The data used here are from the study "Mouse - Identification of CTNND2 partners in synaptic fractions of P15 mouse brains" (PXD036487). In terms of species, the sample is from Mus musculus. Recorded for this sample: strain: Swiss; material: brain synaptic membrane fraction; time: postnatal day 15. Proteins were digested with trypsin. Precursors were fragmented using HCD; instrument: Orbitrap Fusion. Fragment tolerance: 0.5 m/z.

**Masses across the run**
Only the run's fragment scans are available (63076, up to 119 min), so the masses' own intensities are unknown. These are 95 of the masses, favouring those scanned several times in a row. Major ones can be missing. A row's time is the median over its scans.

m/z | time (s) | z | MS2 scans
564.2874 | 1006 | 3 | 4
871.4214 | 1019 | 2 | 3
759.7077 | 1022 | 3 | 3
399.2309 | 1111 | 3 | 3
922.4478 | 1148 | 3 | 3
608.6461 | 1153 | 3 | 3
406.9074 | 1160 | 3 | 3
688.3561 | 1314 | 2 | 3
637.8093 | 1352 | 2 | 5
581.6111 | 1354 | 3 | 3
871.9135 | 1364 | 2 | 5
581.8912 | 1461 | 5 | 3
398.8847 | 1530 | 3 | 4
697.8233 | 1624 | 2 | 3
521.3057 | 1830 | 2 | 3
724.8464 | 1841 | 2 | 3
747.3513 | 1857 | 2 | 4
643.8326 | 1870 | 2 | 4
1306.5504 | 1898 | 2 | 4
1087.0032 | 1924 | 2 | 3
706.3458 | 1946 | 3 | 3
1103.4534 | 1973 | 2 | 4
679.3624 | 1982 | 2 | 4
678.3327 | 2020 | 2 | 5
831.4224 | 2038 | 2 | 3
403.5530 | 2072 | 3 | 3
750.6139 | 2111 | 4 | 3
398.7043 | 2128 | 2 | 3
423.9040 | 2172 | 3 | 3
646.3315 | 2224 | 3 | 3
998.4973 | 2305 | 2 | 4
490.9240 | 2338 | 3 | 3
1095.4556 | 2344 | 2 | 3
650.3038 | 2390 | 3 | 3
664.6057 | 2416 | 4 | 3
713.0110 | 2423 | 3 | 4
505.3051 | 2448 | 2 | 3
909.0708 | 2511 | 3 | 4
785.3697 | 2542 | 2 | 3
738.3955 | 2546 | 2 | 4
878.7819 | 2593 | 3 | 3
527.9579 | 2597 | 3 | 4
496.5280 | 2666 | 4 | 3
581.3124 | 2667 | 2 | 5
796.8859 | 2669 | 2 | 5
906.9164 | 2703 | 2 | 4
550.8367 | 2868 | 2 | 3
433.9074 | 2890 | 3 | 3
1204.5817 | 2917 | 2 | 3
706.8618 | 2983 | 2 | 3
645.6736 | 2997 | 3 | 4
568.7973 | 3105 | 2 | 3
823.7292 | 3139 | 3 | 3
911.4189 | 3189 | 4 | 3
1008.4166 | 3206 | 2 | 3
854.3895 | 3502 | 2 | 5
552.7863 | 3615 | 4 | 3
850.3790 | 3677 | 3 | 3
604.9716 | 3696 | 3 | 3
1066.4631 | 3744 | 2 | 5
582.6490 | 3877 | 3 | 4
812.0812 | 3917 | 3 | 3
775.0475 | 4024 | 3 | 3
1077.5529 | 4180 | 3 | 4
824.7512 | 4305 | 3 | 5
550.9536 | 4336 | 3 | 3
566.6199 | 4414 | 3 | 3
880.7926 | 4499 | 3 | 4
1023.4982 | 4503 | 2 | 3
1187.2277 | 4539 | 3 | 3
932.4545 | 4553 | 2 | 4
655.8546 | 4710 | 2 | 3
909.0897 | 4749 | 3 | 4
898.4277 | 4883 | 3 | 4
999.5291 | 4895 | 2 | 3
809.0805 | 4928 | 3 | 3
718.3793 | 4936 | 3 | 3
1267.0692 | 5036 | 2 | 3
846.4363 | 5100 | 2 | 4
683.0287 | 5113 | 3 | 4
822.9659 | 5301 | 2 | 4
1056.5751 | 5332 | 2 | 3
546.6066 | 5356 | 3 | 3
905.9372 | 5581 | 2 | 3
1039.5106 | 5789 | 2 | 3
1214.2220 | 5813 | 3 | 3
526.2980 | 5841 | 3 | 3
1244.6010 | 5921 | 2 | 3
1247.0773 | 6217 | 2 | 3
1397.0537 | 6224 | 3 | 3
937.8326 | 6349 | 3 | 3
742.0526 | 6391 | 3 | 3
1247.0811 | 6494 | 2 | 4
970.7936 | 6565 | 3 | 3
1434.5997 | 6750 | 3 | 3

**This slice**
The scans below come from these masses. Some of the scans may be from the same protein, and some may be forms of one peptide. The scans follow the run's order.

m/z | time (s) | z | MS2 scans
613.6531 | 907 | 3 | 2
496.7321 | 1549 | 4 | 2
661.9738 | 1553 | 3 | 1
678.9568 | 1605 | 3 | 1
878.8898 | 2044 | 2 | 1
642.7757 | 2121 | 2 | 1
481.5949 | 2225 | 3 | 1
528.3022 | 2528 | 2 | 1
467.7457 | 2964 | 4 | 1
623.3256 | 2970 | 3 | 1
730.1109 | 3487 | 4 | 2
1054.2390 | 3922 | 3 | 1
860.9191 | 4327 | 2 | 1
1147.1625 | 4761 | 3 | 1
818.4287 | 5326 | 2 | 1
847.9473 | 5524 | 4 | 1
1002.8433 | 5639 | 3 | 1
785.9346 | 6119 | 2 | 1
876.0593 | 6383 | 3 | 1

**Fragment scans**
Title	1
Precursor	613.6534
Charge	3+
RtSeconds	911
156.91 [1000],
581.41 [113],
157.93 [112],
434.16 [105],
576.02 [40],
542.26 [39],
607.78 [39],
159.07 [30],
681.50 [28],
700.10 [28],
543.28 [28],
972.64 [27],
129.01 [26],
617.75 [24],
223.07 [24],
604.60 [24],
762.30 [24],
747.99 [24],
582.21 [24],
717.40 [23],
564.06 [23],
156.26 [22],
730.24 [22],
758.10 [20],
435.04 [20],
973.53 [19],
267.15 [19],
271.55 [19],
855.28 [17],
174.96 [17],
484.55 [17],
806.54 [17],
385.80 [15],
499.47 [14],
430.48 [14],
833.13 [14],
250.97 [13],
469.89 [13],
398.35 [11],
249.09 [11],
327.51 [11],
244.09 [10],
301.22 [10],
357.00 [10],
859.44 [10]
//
Possible sequences:
1) STRGPRPDLETSPGAAAR - firm, 99%
Protein: Capping protein, Arp2/3 and myosin-I linker protein 2 (Carmil2, Q3V3V9)
What each peak is:
156.91 → y_1-H2O
223.07 → y_5^2+
434.16 → b_8^2+
542.26 → y_6
607.78 → precursor-H2O^3+
717.40 → b_14-H2O^2+
730.24 → y_8
747.99 → y_15^2+
859.44 → y_9
972.64 → y_10
973.53 → y_10 isotope

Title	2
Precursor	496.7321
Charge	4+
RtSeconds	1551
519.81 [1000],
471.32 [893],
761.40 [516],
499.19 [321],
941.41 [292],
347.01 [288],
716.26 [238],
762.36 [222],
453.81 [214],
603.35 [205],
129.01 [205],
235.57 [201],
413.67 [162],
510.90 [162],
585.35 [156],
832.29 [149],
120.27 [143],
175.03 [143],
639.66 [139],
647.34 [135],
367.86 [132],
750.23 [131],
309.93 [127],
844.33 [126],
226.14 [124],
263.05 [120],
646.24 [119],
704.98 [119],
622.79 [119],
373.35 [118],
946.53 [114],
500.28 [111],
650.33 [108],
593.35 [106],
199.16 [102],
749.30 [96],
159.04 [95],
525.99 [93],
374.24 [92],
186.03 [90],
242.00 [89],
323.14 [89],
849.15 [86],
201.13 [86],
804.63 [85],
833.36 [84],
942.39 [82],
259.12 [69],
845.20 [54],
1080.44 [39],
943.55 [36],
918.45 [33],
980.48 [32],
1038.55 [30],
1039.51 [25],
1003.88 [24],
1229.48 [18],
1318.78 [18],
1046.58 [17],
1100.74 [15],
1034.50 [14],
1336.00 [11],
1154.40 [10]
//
Possible sequences:
1) AREAAFDANPPQMDSHAR - firm, 99%
Protein: EP300 interacting inhibitor of differentiation 2B (Eid2b, E9Q2Y0)
What each peak is:
175.03 → y_1
235.57 → y_4^2+
347.01 → y_9^3+
471.32 → y_8^2+
499.19 → b_5
500.28 → b_5 isotope
510.90 → y_9-H2O^2+
519.81 → y_9^2+
585.35 → y_5
603.35 → y_11-H2O^2+
646.24 → b_6
716.26 → y_6
749.30 → b_14-NH3^2+ or b_14-H2O^2+
761.40 → b_7
762.36 → b_7 isotope
832.29 → b_8
833.36 → b_8 isotope
844.33 → y_7
845.20 → y_7 isotope
918.45 → a_9
941.41 → y_8
942.39 → y_8 isotope
946.53 → b_9
1038.55 → y_9
1039.51 → y_9 isotope

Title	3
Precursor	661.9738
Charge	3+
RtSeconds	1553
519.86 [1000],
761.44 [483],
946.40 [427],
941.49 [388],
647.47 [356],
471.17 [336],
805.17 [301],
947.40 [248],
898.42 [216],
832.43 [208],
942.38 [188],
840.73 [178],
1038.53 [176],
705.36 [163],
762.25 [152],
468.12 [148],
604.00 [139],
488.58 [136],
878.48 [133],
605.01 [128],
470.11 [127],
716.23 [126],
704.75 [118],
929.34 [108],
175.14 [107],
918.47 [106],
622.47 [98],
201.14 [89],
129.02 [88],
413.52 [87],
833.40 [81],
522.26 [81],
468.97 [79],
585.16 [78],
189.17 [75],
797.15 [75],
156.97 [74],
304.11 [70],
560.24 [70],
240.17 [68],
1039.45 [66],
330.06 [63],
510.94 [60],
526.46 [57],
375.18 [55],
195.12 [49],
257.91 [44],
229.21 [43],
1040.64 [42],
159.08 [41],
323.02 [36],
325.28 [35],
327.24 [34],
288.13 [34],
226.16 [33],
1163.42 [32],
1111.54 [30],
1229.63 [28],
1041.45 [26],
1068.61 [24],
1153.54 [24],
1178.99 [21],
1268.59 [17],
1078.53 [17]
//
The same neutral mass as scan 2, in a different charge state and at about the same time. Shared peaks include that scan's b_9, y_1, y_5, y_6, y_8, y_8^2+, y_9 and y_9^2+.
Possible sequences:
1) AREAAFDANPPQMDSHAR - firm, 98%
Protein: EP300 interacting inhibitor of differentiation 2B (Eid2b, E9Q2Y0)
What each peak is:
175.14 → y_1
229.21 → y_2-NH3
471.17 → y_8^2+
510.94 → y_9-H2O^2+
519.86 → y_9^2+
522.26 → b_10^2+
585.16 → y_5
604.00 → b_17^3+ or y_11-NH3^2+
716.23 → y_6
761.44 → b_7
762.25 → b_7 isotope
832.43 → b_8
833.40 → b_8 isotope
918.47 → a_9
941.49 → y_8
942.38 → y_8 isotope
946.40 → b_9
947.40 → b_9 isotope
1038.53 → y_9
1039.45 → y_9 isotope
1268.59 → b_12

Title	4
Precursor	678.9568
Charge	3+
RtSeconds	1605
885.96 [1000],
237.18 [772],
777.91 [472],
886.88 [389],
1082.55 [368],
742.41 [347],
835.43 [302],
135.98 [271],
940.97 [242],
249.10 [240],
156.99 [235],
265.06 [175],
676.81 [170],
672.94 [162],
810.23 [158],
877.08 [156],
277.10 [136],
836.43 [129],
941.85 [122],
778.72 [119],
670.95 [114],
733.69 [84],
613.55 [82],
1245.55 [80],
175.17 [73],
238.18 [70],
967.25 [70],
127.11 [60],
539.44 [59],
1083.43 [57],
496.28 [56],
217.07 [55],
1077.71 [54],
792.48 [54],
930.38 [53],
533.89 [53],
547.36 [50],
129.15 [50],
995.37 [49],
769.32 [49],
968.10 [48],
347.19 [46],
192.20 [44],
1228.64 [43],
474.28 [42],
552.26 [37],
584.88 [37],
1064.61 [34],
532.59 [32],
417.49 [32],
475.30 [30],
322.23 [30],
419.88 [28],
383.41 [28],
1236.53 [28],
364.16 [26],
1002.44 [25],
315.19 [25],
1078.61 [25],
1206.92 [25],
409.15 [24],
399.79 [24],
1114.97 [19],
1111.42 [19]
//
Possible sequences:
1) TYTDAMQNYNGNDERSR - firm, 99%
Protein: Tetraspanin-7 (Tspan7, Q62283)
What each peak is:
135.98 → immonium Y
156.99 → y_1-H2O
175.17 → y_1
237.18 → a_2
265.06 → b_2
474.28 → y_8^2+
547.36 → y_4
552.26 → b_5
672.94 → precursor-H2O^3+
676.81 → y_11^2+
733.69 → y_12-H2O^2+ or y_12-NH3^2+
742.41 → y_12^2+
777.91 → y_13^2+
835.43 → y_14^2+
877.08 → y_15-H2O^2+
885.96 → y_15^2+

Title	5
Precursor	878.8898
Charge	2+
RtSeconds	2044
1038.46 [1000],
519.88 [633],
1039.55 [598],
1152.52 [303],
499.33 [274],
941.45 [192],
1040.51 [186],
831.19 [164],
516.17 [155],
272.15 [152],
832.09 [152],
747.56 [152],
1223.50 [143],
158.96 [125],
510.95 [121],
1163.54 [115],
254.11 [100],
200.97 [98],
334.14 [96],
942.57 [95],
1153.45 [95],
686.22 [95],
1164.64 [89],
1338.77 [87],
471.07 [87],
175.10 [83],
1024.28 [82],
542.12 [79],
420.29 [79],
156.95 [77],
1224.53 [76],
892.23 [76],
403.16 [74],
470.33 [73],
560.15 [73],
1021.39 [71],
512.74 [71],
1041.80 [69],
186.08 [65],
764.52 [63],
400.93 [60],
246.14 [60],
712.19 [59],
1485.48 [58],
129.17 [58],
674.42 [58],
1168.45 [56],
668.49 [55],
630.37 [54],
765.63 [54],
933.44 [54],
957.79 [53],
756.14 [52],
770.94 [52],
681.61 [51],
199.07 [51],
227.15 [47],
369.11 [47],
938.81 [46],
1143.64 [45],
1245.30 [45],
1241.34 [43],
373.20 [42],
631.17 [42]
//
Compared with scan 2, this peptide measures about 227.13 Da lighter. The peaks in common include scan 2's y_1, y_8, y_8^2+, y_9 and y_9^2+. Moved by the same mass: scan 2's b_5 to 272.15 (b_3 here).
Possible sequences:
1) EAAFDANPPQMDSHAR - firm, 99%
Protein: EP300 interacting inhibitor of differentiation 2B (Eid2b, E9Q2Y0)
What each peak is:
175.10 → y_1
200.97 → b_2
246.14 → y_2
254.11 → b_3-H2O
272.15 → b_3
470.33 → y_4
471.07 → y_8^2+
510.95 → y_9-H2O^2+
516.17 → b_5-H2O
519.88 → y_9^2+
941.45 → y_8
942.57 → y_8 isotope
1021.39 → y_9-NH3
1038.46 → y_9
1039.55 → y_9 isotope
1152.52 → y_10
1153.45 → y_10 isotope
1223.50 → y_11
1224.53 → y_11 isotope
1338.77 → y_12

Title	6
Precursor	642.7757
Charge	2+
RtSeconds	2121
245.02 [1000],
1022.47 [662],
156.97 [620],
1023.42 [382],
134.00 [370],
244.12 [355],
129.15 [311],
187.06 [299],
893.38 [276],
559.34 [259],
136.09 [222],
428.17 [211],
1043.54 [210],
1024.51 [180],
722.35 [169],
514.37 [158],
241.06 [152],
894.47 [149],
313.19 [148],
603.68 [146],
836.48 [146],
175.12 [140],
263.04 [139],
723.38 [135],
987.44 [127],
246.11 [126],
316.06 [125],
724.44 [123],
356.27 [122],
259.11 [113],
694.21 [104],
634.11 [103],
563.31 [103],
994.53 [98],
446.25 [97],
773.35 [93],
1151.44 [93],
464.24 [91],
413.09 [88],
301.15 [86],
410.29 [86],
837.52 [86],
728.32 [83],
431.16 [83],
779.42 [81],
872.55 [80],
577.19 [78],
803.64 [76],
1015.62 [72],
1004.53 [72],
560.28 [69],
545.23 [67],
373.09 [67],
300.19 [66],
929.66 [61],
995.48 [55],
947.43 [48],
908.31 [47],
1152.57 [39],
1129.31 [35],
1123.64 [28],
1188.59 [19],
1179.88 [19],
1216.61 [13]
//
Possible sequences:
1) KLADMYGGGEED - firm, 99%
Protein: Cadherin-4 (Cdh4, P39038)
What each peak is:
134.00 → y_1
136.09 → immonium Y
245.02 → y_2-H2O or y_5-NH3^2+
263.04 → y_2
313.19 → b_3
410.29 → b_4-H2O
428.17 → b_4
431.16 → y_4-H2O
545.23 → y_6-H2O
559.34 → b_5
560.28 → b_5 isotope
563.31 → y_6
722.35 → b_6
779.42 → b_7
836.48 → b_8
837.52 → b_8 isotope
893.38 → b_9
894.47 → b_9 isotope
1004.53 → b_10-H2O
1022.47 → b_10
1023.42 → b_10 isotope
1123.64 → a_11
1151.44 → b_11
1152.57 → b_11 isotope

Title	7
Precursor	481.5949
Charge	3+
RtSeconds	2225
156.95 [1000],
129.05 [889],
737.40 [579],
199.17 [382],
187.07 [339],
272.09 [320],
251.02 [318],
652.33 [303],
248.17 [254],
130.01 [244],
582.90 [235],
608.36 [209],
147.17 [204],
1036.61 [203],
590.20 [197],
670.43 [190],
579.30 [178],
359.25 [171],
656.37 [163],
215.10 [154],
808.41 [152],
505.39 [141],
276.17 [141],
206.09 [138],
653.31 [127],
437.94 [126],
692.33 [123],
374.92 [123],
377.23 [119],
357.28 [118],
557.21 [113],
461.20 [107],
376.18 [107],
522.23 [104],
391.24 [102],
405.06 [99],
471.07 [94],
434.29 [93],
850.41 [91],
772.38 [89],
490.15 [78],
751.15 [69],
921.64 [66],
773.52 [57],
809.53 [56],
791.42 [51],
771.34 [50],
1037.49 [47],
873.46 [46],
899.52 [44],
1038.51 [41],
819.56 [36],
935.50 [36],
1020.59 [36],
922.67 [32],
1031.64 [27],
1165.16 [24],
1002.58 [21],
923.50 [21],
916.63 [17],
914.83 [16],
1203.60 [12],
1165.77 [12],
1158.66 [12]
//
Possible sequences:
1) MFKDIGVFKETK - firm, 99%
Protein: Glycerol-3-phosphate acyltransferase 1, mitochondrial (Gpam, Q61586)
What each peak is:
129.05 → y_1-H2O
147.17 → y_1
248.17 → y_2
251.02 → a_2
359.25 → y_3-H2O
376.18 → y_6^2+
377.23 → y_3
405.06 → y_7^2+
437.94 → y_11^3+
505.39 → y_4
522.23 → b_4
582.90 → y_10^2+
652.33 → y_5
653.31 → y_5 isotope
656.37 → y_11^2+
692.33 → b_6
791.42 → b_7
808.41 → y_7
809.53 → y_7 isotope
921.64 → y_8
922.67 → y_8 isotope
1036.61 → y_9
1037.49 → y_9 isotope

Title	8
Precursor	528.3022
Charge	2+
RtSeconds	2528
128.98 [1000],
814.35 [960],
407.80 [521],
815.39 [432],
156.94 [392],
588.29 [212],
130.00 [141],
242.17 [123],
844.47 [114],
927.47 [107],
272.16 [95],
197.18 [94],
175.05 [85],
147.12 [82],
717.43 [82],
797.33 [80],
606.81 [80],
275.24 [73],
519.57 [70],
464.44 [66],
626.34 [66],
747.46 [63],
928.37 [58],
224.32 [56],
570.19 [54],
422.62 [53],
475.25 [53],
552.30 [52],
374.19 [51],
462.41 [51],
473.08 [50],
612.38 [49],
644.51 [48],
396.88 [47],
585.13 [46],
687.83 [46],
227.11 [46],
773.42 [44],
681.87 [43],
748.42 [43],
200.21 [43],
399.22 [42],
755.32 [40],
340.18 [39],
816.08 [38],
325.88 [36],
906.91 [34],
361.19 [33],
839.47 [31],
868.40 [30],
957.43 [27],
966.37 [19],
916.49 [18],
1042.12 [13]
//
Possible sequences:
1) KLPELNWR - firm, 99%
Protein: Glycerol-3-phosphate acyltransferase 1, mitochondrial (Gpam, Q61586)
What each peak is:
156.94 → y_1-H2O
175.05 → y_1
242.17 → b_2
361.19 → y_2
407.80 → y_6^2+
475.25 → y_3
588.29 → y_4
717.43 → y_5
797.33 → y_6-NH3
814.35 → y_6
815.39 → y_6 isotope
927.47 → y_7
928.37 → y_7 isotope

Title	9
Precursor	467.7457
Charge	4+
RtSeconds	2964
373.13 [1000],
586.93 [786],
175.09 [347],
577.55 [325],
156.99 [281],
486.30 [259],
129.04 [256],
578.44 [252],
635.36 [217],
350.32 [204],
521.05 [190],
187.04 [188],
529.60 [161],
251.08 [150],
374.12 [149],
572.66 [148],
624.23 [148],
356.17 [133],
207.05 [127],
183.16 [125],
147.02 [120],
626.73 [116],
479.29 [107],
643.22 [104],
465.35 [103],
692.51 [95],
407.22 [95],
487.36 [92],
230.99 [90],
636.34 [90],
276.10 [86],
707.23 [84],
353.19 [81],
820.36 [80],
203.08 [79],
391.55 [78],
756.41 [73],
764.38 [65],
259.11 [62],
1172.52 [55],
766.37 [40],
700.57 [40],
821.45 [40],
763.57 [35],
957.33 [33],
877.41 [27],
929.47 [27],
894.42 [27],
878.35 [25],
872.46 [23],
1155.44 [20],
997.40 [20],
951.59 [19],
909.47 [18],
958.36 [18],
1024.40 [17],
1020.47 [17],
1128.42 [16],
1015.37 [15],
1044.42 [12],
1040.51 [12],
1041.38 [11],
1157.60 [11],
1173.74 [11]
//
Possible sequences:
1) MFQHYLHTNPLIPTR - firm, 99%
Protein: EP300 interacting inhibitor of differentiation 2B (Eid2b, E9Q2Y0)
What each peak is:
156.99 → y_1-H2O
175.09 → y_1
187.04 → y_3^2+
251.08 → a_2
259.11 → y_2-NH3
276.10 → y_2
350.32 → y_9^3+
356.17 → y_3-NH3
373.13 → y_3
374.12 → y_3 isotope
391.55 → b_9^3+
407.22 → b_3
479.29 → b_7^2+
486.30 → y_4
487.36 → y_4 isotope
529.60 → b_8^2+
577.55 → b_9-H2O^2+
586.93 → b_9^2+
626.73 → b_10-NH3^2+ or b_10-H2O^2+
635.36 → b_10^2+
707.23 → b_5
820.36 → b_6
821.45 → b_6 isotope
894.42 → y_8-NH3
957.33 → b_7
958.36 → b_7 isotope
1172.52 → b_9

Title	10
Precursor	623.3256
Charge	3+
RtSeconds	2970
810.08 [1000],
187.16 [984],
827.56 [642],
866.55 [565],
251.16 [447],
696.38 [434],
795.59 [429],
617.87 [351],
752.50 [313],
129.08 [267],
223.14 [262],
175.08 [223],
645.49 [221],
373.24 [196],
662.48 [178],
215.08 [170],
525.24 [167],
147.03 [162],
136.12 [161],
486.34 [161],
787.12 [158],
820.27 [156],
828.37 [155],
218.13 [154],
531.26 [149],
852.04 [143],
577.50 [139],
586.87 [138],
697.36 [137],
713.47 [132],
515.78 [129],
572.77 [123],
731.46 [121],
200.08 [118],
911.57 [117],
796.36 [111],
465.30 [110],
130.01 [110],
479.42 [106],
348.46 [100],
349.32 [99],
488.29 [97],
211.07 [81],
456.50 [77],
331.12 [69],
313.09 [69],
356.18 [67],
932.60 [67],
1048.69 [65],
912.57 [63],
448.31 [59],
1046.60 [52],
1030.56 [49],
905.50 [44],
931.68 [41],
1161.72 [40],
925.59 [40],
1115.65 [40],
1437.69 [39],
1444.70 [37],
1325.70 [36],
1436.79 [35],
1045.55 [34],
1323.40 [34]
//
The same neutral mass as scan 9, in a different charge state and at about the same time. Recurring here: that scan's b_6, b_7^2+, b_9^2+, y_1, y_3, y_3^2+ and y_4.
Possible sequences:
1) MFQHYLHTNPLIPTR - firm, 99%
Protein: EP300 interacting inhibitor of differentiation 2B (Eid2b, E9Q2Y0)
What each peak is:
136.12 → immonium Y
175.08 → y_1
187.16 → y_3^2+
251.16 → a_2
356.18 → y_3-NH3
373.24 → y_3
456.50 → y_8^2+
479.42 → b_7^2+
486.34 → y_4
488.29 → y_12^3+
515.78 → y_9-H2O^2+
586.87 → b_9^2+
696.38 → y_6
697.36 → y_6 isotope
731.46 → y_12^2+
795.59 → y_13^2+
820.27 → b_6
911.57 → y_8
912.57 → y_8 isotope
1030.56 → y_9-H2O
1048.69 → y_9
1161.72 → y_10
1444.70 → y_12-NH3

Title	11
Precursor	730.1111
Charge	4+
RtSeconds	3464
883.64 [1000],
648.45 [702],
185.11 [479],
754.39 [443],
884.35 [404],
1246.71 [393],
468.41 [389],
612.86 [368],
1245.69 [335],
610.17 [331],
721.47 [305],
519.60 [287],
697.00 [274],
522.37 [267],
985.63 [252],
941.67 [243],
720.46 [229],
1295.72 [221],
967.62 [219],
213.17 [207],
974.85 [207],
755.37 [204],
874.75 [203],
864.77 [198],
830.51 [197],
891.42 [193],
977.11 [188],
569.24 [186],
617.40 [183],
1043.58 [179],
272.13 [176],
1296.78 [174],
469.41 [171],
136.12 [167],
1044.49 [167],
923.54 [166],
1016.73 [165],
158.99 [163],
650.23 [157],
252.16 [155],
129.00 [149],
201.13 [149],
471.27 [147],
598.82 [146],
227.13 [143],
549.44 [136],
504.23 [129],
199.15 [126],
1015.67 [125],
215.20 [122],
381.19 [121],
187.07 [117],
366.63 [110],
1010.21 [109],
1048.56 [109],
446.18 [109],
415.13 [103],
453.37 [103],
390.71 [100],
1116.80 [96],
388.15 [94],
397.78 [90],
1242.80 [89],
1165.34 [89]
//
Possible sequences:
1) RLIQQDHFWAPEEDPATEGGATPVPR - good, 90%
Protein: Capping protein, Arp2/3 and myosin-I linker protein 2 (Carmil2, Q3V3V9)
What each peak is:
129.00 → a_1
158.99 → immonium W
252.16 → b_2-H2O
272.13 → y_2
446.18 → b_7^2+
468.41 → y_4
569.24 → y_5
612.86 → b_9^2+
648.45 → b_10^2+
697.00 → b_11^2+
754.39 → y_8 or b_6
891.42 → b_7
967.62 → b_16^2+
1295.72 → b_10
1296.78 → b_10 isotope

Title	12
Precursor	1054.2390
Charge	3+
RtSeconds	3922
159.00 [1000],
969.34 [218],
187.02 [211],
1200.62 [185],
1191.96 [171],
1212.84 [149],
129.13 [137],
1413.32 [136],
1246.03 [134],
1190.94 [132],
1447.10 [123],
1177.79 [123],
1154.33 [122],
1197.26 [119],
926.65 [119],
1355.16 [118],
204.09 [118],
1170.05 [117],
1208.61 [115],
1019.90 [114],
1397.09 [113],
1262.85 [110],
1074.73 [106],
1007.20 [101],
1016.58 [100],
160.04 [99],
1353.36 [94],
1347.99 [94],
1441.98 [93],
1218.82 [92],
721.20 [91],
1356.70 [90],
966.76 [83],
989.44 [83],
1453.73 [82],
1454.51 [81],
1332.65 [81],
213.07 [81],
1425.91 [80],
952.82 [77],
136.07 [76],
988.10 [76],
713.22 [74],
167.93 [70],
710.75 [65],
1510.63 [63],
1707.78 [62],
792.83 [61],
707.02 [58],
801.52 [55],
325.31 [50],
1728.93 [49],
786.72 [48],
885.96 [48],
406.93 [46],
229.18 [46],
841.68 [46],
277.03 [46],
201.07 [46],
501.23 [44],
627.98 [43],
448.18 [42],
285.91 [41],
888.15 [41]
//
Possible sequences: unknown

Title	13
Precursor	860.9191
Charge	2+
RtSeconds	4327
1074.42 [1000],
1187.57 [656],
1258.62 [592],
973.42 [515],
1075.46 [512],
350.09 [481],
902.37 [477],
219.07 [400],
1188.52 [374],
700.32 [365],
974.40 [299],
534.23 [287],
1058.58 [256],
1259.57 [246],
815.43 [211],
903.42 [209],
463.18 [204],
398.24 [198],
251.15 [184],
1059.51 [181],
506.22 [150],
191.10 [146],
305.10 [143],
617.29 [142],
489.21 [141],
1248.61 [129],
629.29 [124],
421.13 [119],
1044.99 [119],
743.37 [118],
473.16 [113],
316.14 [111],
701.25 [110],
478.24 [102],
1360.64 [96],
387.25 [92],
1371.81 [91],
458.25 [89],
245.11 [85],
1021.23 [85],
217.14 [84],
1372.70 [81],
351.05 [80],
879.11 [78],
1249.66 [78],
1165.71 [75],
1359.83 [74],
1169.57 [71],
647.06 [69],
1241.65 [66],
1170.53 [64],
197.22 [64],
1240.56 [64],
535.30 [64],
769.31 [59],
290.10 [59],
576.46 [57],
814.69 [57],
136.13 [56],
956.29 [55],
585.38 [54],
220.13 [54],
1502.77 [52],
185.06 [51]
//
Possible sequences:
1) AFMLALTASDARGPNAD - firm, 99%
Protein: EP300 interacting inhibitor of differentiation 2B (Eid2b, E9Q2Y0)
What each peak is:
191.10 → a_2
219.07 → b_2
350.09 → b_3
351.05 → b_3 isotope
463.18 → b_4
473.16 → y_5
478.24 → y_10-H2O^2+
506.22 → a_5
534.23 → b_5
535.30 → b_5 isotope
585.38 → y_12-H2O^2+
629.29 → y_6 or b_6-H2O
700.32 → y_7
701.25 → y_7 isotope
815.43 → y_8
902.37 → y_9
903.42 → y_9 isotope
956.29 → y_10-NH3
973.42 → y_10
974.40 → y_10 isotope
1074.42 → y_11
1075.46 → y_11 isotope
1169.57 → y_12-H2O
1187.57 → y_12
1188.52 → y_12 isotope
1240.56 → y_13-H2O
1241.65 → y_13-NH3
1248.61 → b_12
1249.66 → b_12 isotope
1258.62 → y_13
1259.57 → y_13 isotope
1371.81 → y_14
1372.70 → y_14 isotope
1502.77 → y_15

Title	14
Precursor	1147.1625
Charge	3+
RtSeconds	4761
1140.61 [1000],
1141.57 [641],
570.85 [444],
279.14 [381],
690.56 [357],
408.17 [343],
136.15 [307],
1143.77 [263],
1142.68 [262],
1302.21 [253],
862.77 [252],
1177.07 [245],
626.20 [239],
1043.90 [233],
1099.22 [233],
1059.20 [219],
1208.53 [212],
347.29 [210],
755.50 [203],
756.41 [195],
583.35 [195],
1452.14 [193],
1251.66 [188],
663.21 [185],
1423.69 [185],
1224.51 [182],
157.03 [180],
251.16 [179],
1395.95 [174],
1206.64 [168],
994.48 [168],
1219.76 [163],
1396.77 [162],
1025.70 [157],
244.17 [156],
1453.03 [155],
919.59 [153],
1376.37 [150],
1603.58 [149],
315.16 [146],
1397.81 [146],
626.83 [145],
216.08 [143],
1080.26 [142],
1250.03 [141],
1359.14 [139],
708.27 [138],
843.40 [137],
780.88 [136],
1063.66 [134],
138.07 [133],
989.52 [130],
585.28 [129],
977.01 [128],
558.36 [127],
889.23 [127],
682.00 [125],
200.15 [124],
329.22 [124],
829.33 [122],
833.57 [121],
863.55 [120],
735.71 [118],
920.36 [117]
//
Possible sequences:
1) YDEEGGGEEDQDYDLSQLQQPEAMEHVLSK - firm, 99%
Protein: Cadherin-4 (Cdh4, P39038)
What each peak is:
136.15 → immonium Y
216.08 → y_2-H2O
251.16 → a_2
279.14 → b_2
329.22 → y_3-H2O
347.29 → y_3
408.17 → b_3
570.85 → y_10^2+
583.35 → y_5
708.27 → b_7
755.50 → y_13^2+
843.40 → y_7
919.59 → y_16^2+
977.01 → y_17^2+
1140.61 → y_10
1141.57 → y_10 isotope
1251.66 → y_11-NH3
1302.21 → y_22^2+
1396.77 → y_12
1397.81 → y_12 isotope
1423.69 → y_25^2+
1452.14 → y_26^2+
1603.58 → b_28^2+

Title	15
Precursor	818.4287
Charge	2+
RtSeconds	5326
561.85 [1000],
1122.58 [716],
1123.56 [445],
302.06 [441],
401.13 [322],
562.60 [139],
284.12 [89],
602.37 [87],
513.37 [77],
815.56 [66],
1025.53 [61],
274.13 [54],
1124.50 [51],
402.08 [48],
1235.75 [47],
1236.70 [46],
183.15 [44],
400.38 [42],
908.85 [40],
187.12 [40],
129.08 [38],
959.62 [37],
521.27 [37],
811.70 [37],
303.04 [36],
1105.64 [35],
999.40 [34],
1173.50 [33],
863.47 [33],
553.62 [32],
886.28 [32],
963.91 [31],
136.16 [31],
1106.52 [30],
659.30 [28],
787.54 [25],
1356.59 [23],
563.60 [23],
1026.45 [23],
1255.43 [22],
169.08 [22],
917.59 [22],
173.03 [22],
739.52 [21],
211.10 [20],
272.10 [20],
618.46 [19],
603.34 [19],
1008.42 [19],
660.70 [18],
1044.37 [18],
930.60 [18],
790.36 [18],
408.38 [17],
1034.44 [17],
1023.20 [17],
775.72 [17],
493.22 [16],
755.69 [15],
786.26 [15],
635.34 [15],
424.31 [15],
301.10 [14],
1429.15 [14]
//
Possible sequences:
1) DWVIPPINVPENSR - good, 90%
Protein: Cadherin-4 (Cdh4, P39038)
What each peak is:
274.13 → a_2
284.12 → b_2-H2O
302.06 → b_2
401.13 → b_3
402.08 → b_3 isotope
513.37 → y_9^2+
561.85 → y_10^2+
602.37 → y_5
603.34 → y_5 isotope
815.56 → y_7
917.59 → b_8-H2O
1025.53 → y_9
1026.45 → y_9 isotope
1105.64 → y_10-NH3
1106.52 → y_10-NH3 isotope
1122.58 → y_10
1123.56 → y_10 isotope
1235.75 → y_11
1236.70 → y_11 isotope
1356.59 → b_12-H2O

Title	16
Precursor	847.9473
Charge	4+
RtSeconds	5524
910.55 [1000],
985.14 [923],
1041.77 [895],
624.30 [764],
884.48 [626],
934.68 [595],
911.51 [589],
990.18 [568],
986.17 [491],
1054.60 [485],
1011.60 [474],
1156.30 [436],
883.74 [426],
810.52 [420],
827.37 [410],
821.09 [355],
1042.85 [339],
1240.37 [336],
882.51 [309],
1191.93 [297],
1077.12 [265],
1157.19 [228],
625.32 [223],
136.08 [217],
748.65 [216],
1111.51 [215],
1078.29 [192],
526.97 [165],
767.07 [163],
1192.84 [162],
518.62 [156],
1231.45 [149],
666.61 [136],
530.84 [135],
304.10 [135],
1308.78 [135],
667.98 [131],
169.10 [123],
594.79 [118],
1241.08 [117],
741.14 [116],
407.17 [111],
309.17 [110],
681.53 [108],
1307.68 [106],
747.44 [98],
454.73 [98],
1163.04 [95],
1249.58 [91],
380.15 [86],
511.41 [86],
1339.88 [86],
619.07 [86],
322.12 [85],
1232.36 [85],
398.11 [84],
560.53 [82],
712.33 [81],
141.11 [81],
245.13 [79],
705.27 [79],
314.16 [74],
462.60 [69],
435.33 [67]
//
Possible sequences:
1) LIRLEEGVPAGTALTTFSAVDPDRFMQQAVR - firm, 99%
Protein: Cadherin-4 (Cdh4, P39038)
What each peak is:
518.62 → y_8^2+
619.07 → b_12^2+
624.30 → y_10^2+
767.07 → y_13^2+
810.52 → y_14^2+
827.37 → y_23^3+
883.74 → y_15^2+
910.55 → b_8
911.51 → b_8 isotope
934.68 → y_16^2+
985.14 → y_17^2+
1041.77 → y_18^2+
1077.12 → y_19^2+
1156.30 → y_21^2+
1191.93 → y_22^2+
1240.37 → y_23^2+
1307.68 → b_13

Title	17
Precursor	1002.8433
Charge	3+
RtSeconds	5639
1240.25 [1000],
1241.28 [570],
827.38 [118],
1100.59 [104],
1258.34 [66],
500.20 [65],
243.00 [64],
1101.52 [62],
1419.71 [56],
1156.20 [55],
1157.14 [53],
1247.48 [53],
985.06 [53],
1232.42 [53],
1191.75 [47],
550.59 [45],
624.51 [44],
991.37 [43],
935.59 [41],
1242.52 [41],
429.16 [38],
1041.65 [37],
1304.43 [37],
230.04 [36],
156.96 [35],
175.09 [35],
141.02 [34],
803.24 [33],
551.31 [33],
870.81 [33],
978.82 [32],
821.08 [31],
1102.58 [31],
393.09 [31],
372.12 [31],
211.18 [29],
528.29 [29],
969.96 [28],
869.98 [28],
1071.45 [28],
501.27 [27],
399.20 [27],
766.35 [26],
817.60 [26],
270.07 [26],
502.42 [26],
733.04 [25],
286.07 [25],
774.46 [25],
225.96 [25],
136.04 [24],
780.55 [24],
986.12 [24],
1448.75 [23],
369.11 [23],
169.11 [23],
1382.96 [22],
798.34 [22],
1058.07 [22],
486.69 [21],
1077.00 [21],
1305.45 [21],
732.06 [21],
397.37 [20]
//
Against scan 16, the neutral mass is about 382.25 Da lighter. The peaks in common include that scan's y_17^2+, y_18^2+, y_19^2+, y_21^2+, y_22^2+, y_23^2+ and y_23^3+. Shifted by that mass: that scan's b_8 to 528.29 (b_5 here).
Possible sequences:
1) LEEGVPAGTALTTFSAVDPDRFMQQAVR - good, 90%
Protein: Cadherin-4 (Cdh4, P39038)
What each peak is:
156.96 → y_1-H2O
175.09 → y_1
243.00 → b_2
372.12 → b_3
429.16 → b_4
528.29 → b_5
827.38 → y_23^3+
985.06 → y_17^2+
1041.65 → y_18^2+
1077.00 → y_19^2+
1156.20 → y_21^2+
1191.75 → y_22^2+
1240.25 → y_23^2+
1247.48 → y_10

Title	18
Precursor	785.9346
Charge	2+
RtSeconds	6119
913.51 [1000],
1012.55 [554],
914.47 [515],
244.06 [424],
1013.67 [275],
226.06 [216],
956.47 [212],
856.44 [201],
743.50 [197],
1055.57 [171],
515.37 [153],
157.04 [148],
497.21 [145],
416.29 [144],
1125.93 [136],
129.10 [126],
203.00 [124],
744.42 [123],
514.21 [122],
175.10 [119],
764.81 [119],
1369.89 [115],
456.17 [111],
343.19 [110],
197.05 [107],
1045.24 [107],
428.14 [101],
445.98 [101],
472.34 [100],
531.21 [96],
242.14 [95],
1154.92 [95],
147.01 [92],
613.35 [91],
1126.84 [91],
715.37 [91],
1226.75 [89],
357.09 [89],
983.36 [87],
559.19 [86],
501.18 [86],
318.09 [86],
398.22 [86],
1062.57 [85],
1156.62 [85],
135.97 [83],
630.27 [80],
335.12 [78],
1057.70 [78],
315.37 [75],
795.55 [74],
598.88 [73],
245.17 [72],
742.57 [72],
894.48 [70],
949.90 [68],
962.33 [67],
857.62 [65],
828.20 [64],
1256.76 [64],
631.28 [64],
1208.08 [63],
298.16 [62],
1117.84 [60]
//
Possible sequences:
1) AMDQLVGLLDVQLR - firm, 99%
Protein: Adhesion G protein-coupled receptor L3 (Adgrl3, Q80TS3)
What each peak is:
157.04 → y_1-H2O
175.10 → y_1 or a_2
203.00 → b_2
318.09 → b_3
398.22 → y_3-H2O
416.29 → y_3
428.14 → b_4-H2O
445.98 → b_4
497.21 → y_4-H2O
515.37 → y_4
531.21 → a_5
559.19 → b_5
613.35 → y_5-NH3
630.27 → y_5 or a_6
715.37 → b_7
743.50 → y_6
744.42 → y_6 isotope
828.20 → b_8
856.44 → y_7
857.62 → y_7 isotope
913.51 → y_8
914.47 → y_8 isotope
1012.55 → y_9
1013.67 → y_9 isotope

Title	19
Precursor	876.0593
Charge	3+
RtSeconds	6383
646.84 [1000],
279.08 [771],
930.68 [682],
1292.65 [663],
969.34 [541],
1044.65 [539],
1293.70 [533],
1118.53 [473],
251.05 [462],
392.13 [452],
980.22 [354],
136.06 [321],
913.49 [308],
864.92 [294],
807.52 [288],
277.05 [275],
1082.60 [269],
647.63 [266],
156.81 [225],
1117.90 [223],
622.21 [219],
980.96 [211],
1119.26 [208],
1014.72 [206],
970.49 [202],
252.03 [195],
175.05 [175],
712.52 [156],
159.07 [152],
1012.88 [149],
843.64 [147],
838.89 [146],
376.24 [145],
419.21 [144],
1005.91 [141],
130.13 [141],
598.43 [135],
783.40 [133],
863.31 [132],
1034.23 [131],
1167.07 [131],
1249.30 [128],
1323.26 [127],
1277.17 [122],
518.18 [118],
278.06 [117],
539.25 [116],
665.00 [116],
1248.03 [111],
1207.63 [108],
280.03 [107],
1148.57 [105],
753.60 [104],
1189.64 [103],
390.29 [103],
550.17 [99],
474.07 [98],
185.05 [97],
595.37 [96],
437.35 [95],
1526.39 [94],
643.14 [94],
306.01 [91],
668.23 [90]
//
Possible sequences:
1) DYIFEVMDCSMPLIGEHQVEDR - firm, 99%
Protein: Synapsin-2 (Syn2, Q64332)
What each peak is:
136.06 → immonium Y
175.05 → y_1
251.05 → a_2
279.08 → b_2
392.13 → b_3
419.21 → y_3
518.18 → y_4
539.25 → b_4
598.43 → y_10^2+
646.84 → y_11^2+
668.23 → b_5 or b_11^2+
712.52 → y_12^2+
783.40 → y_6
807.52 → y_14^2+
864.92 → y_15^2+
913.49 → b_16-H2O^2+
930.68 → y_16^2+
969.34 → y_8
970.49 → y_8 isotope
980.22 → y_17^2+
1044.65 → y_18^2+
1082.60 → y_9
1117.90 → y_19^2+
1292.65 → y_11
1293.70 → y_11 isotope

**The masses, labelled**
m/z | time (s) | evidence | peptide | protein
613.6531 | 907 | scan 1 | STRGPRPDLETSPGAAAR | Carmil2
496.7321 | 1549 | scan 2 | AREAAFDANPPQMDSHAR | Eid2b
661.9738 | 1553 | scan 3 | AREAAFDANPPQMDSHAR | Eid2b
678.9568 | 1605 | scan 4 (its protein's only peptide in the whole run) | TYTDAMQNYNGNDERSR | Tspan7 (rests on one peptide)
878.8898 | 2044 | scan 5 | EAAFDANPPQMDSHAR | Eid2b
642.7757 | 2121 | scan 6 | KLADMYGGGEED | Cdh4
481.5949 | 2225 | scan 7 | MFKDIGVFKETK | Gpam
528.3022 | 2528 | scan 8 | KLPELNWR | Gpam
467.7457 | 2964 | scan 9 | MFQHYLHTNPLIPTR | Eid2b
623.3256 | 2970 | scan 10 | MFQHYLHTNPLIPTR | Eid2b
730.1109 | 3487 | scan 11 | RLIQQDHFWAPEEDPATEGGATPVPR | Carmil2
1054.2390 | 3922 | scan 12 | unassigned | -
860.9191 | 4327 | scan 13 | AFMLALTASDARGPNAD | Eid2b
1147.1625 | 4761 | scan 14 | YDEEGGGEEDQDYDLSQLQQPEAMEHVLSK | Cdh4
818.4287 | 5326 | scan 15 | DWVIPPINVPENSR | Cdh4
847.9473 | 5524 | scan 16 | LIRLEEGVPAGTALTTFSAVDPDRFMQQAVR | Cdh4
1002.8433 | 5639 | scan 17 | LEEGVPAGTALTTFSAVDPDRFMQQAVR | Cdh4
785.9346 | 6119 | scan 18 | AMDQLVGLLDVQLR | Adgrl3
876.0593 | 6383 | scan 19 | DYIFEVMDCSMPLIGEHQVEDR | Syn2

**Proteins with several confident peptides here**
- Scans 1 and 11: 2 peptides of Capping protein, Arp2/3 and myosin-I linker protein 2 (Carmil2, Q3V3V9). These scans cover residues 955-980 and 997-1014 of its 1296 residues.
- Scans 2, 3, 5, 9, 10 and 13: 4 peptides of EP300 interacting inhibitor of differentiation 2B (Eid2b, E9Q2Y0). These scans cover residues 85-99 and 117-151 of its 151 residues.
- Scans 6, 14, 15, 16 and 17: 5 peptides of Cadherin-4 (Cdh4, P39038). These scans cover residues 167-180, 510-540, 780-809 and 902-913 of its 913 residues.
- Scans 7 and 8: 2 peptides of Glycerol-3-phosphate acyltransferase 1, mitochondrial (Gpam, Q61586). These scans cover residues 679-686 and 784-795 of its 827 residues.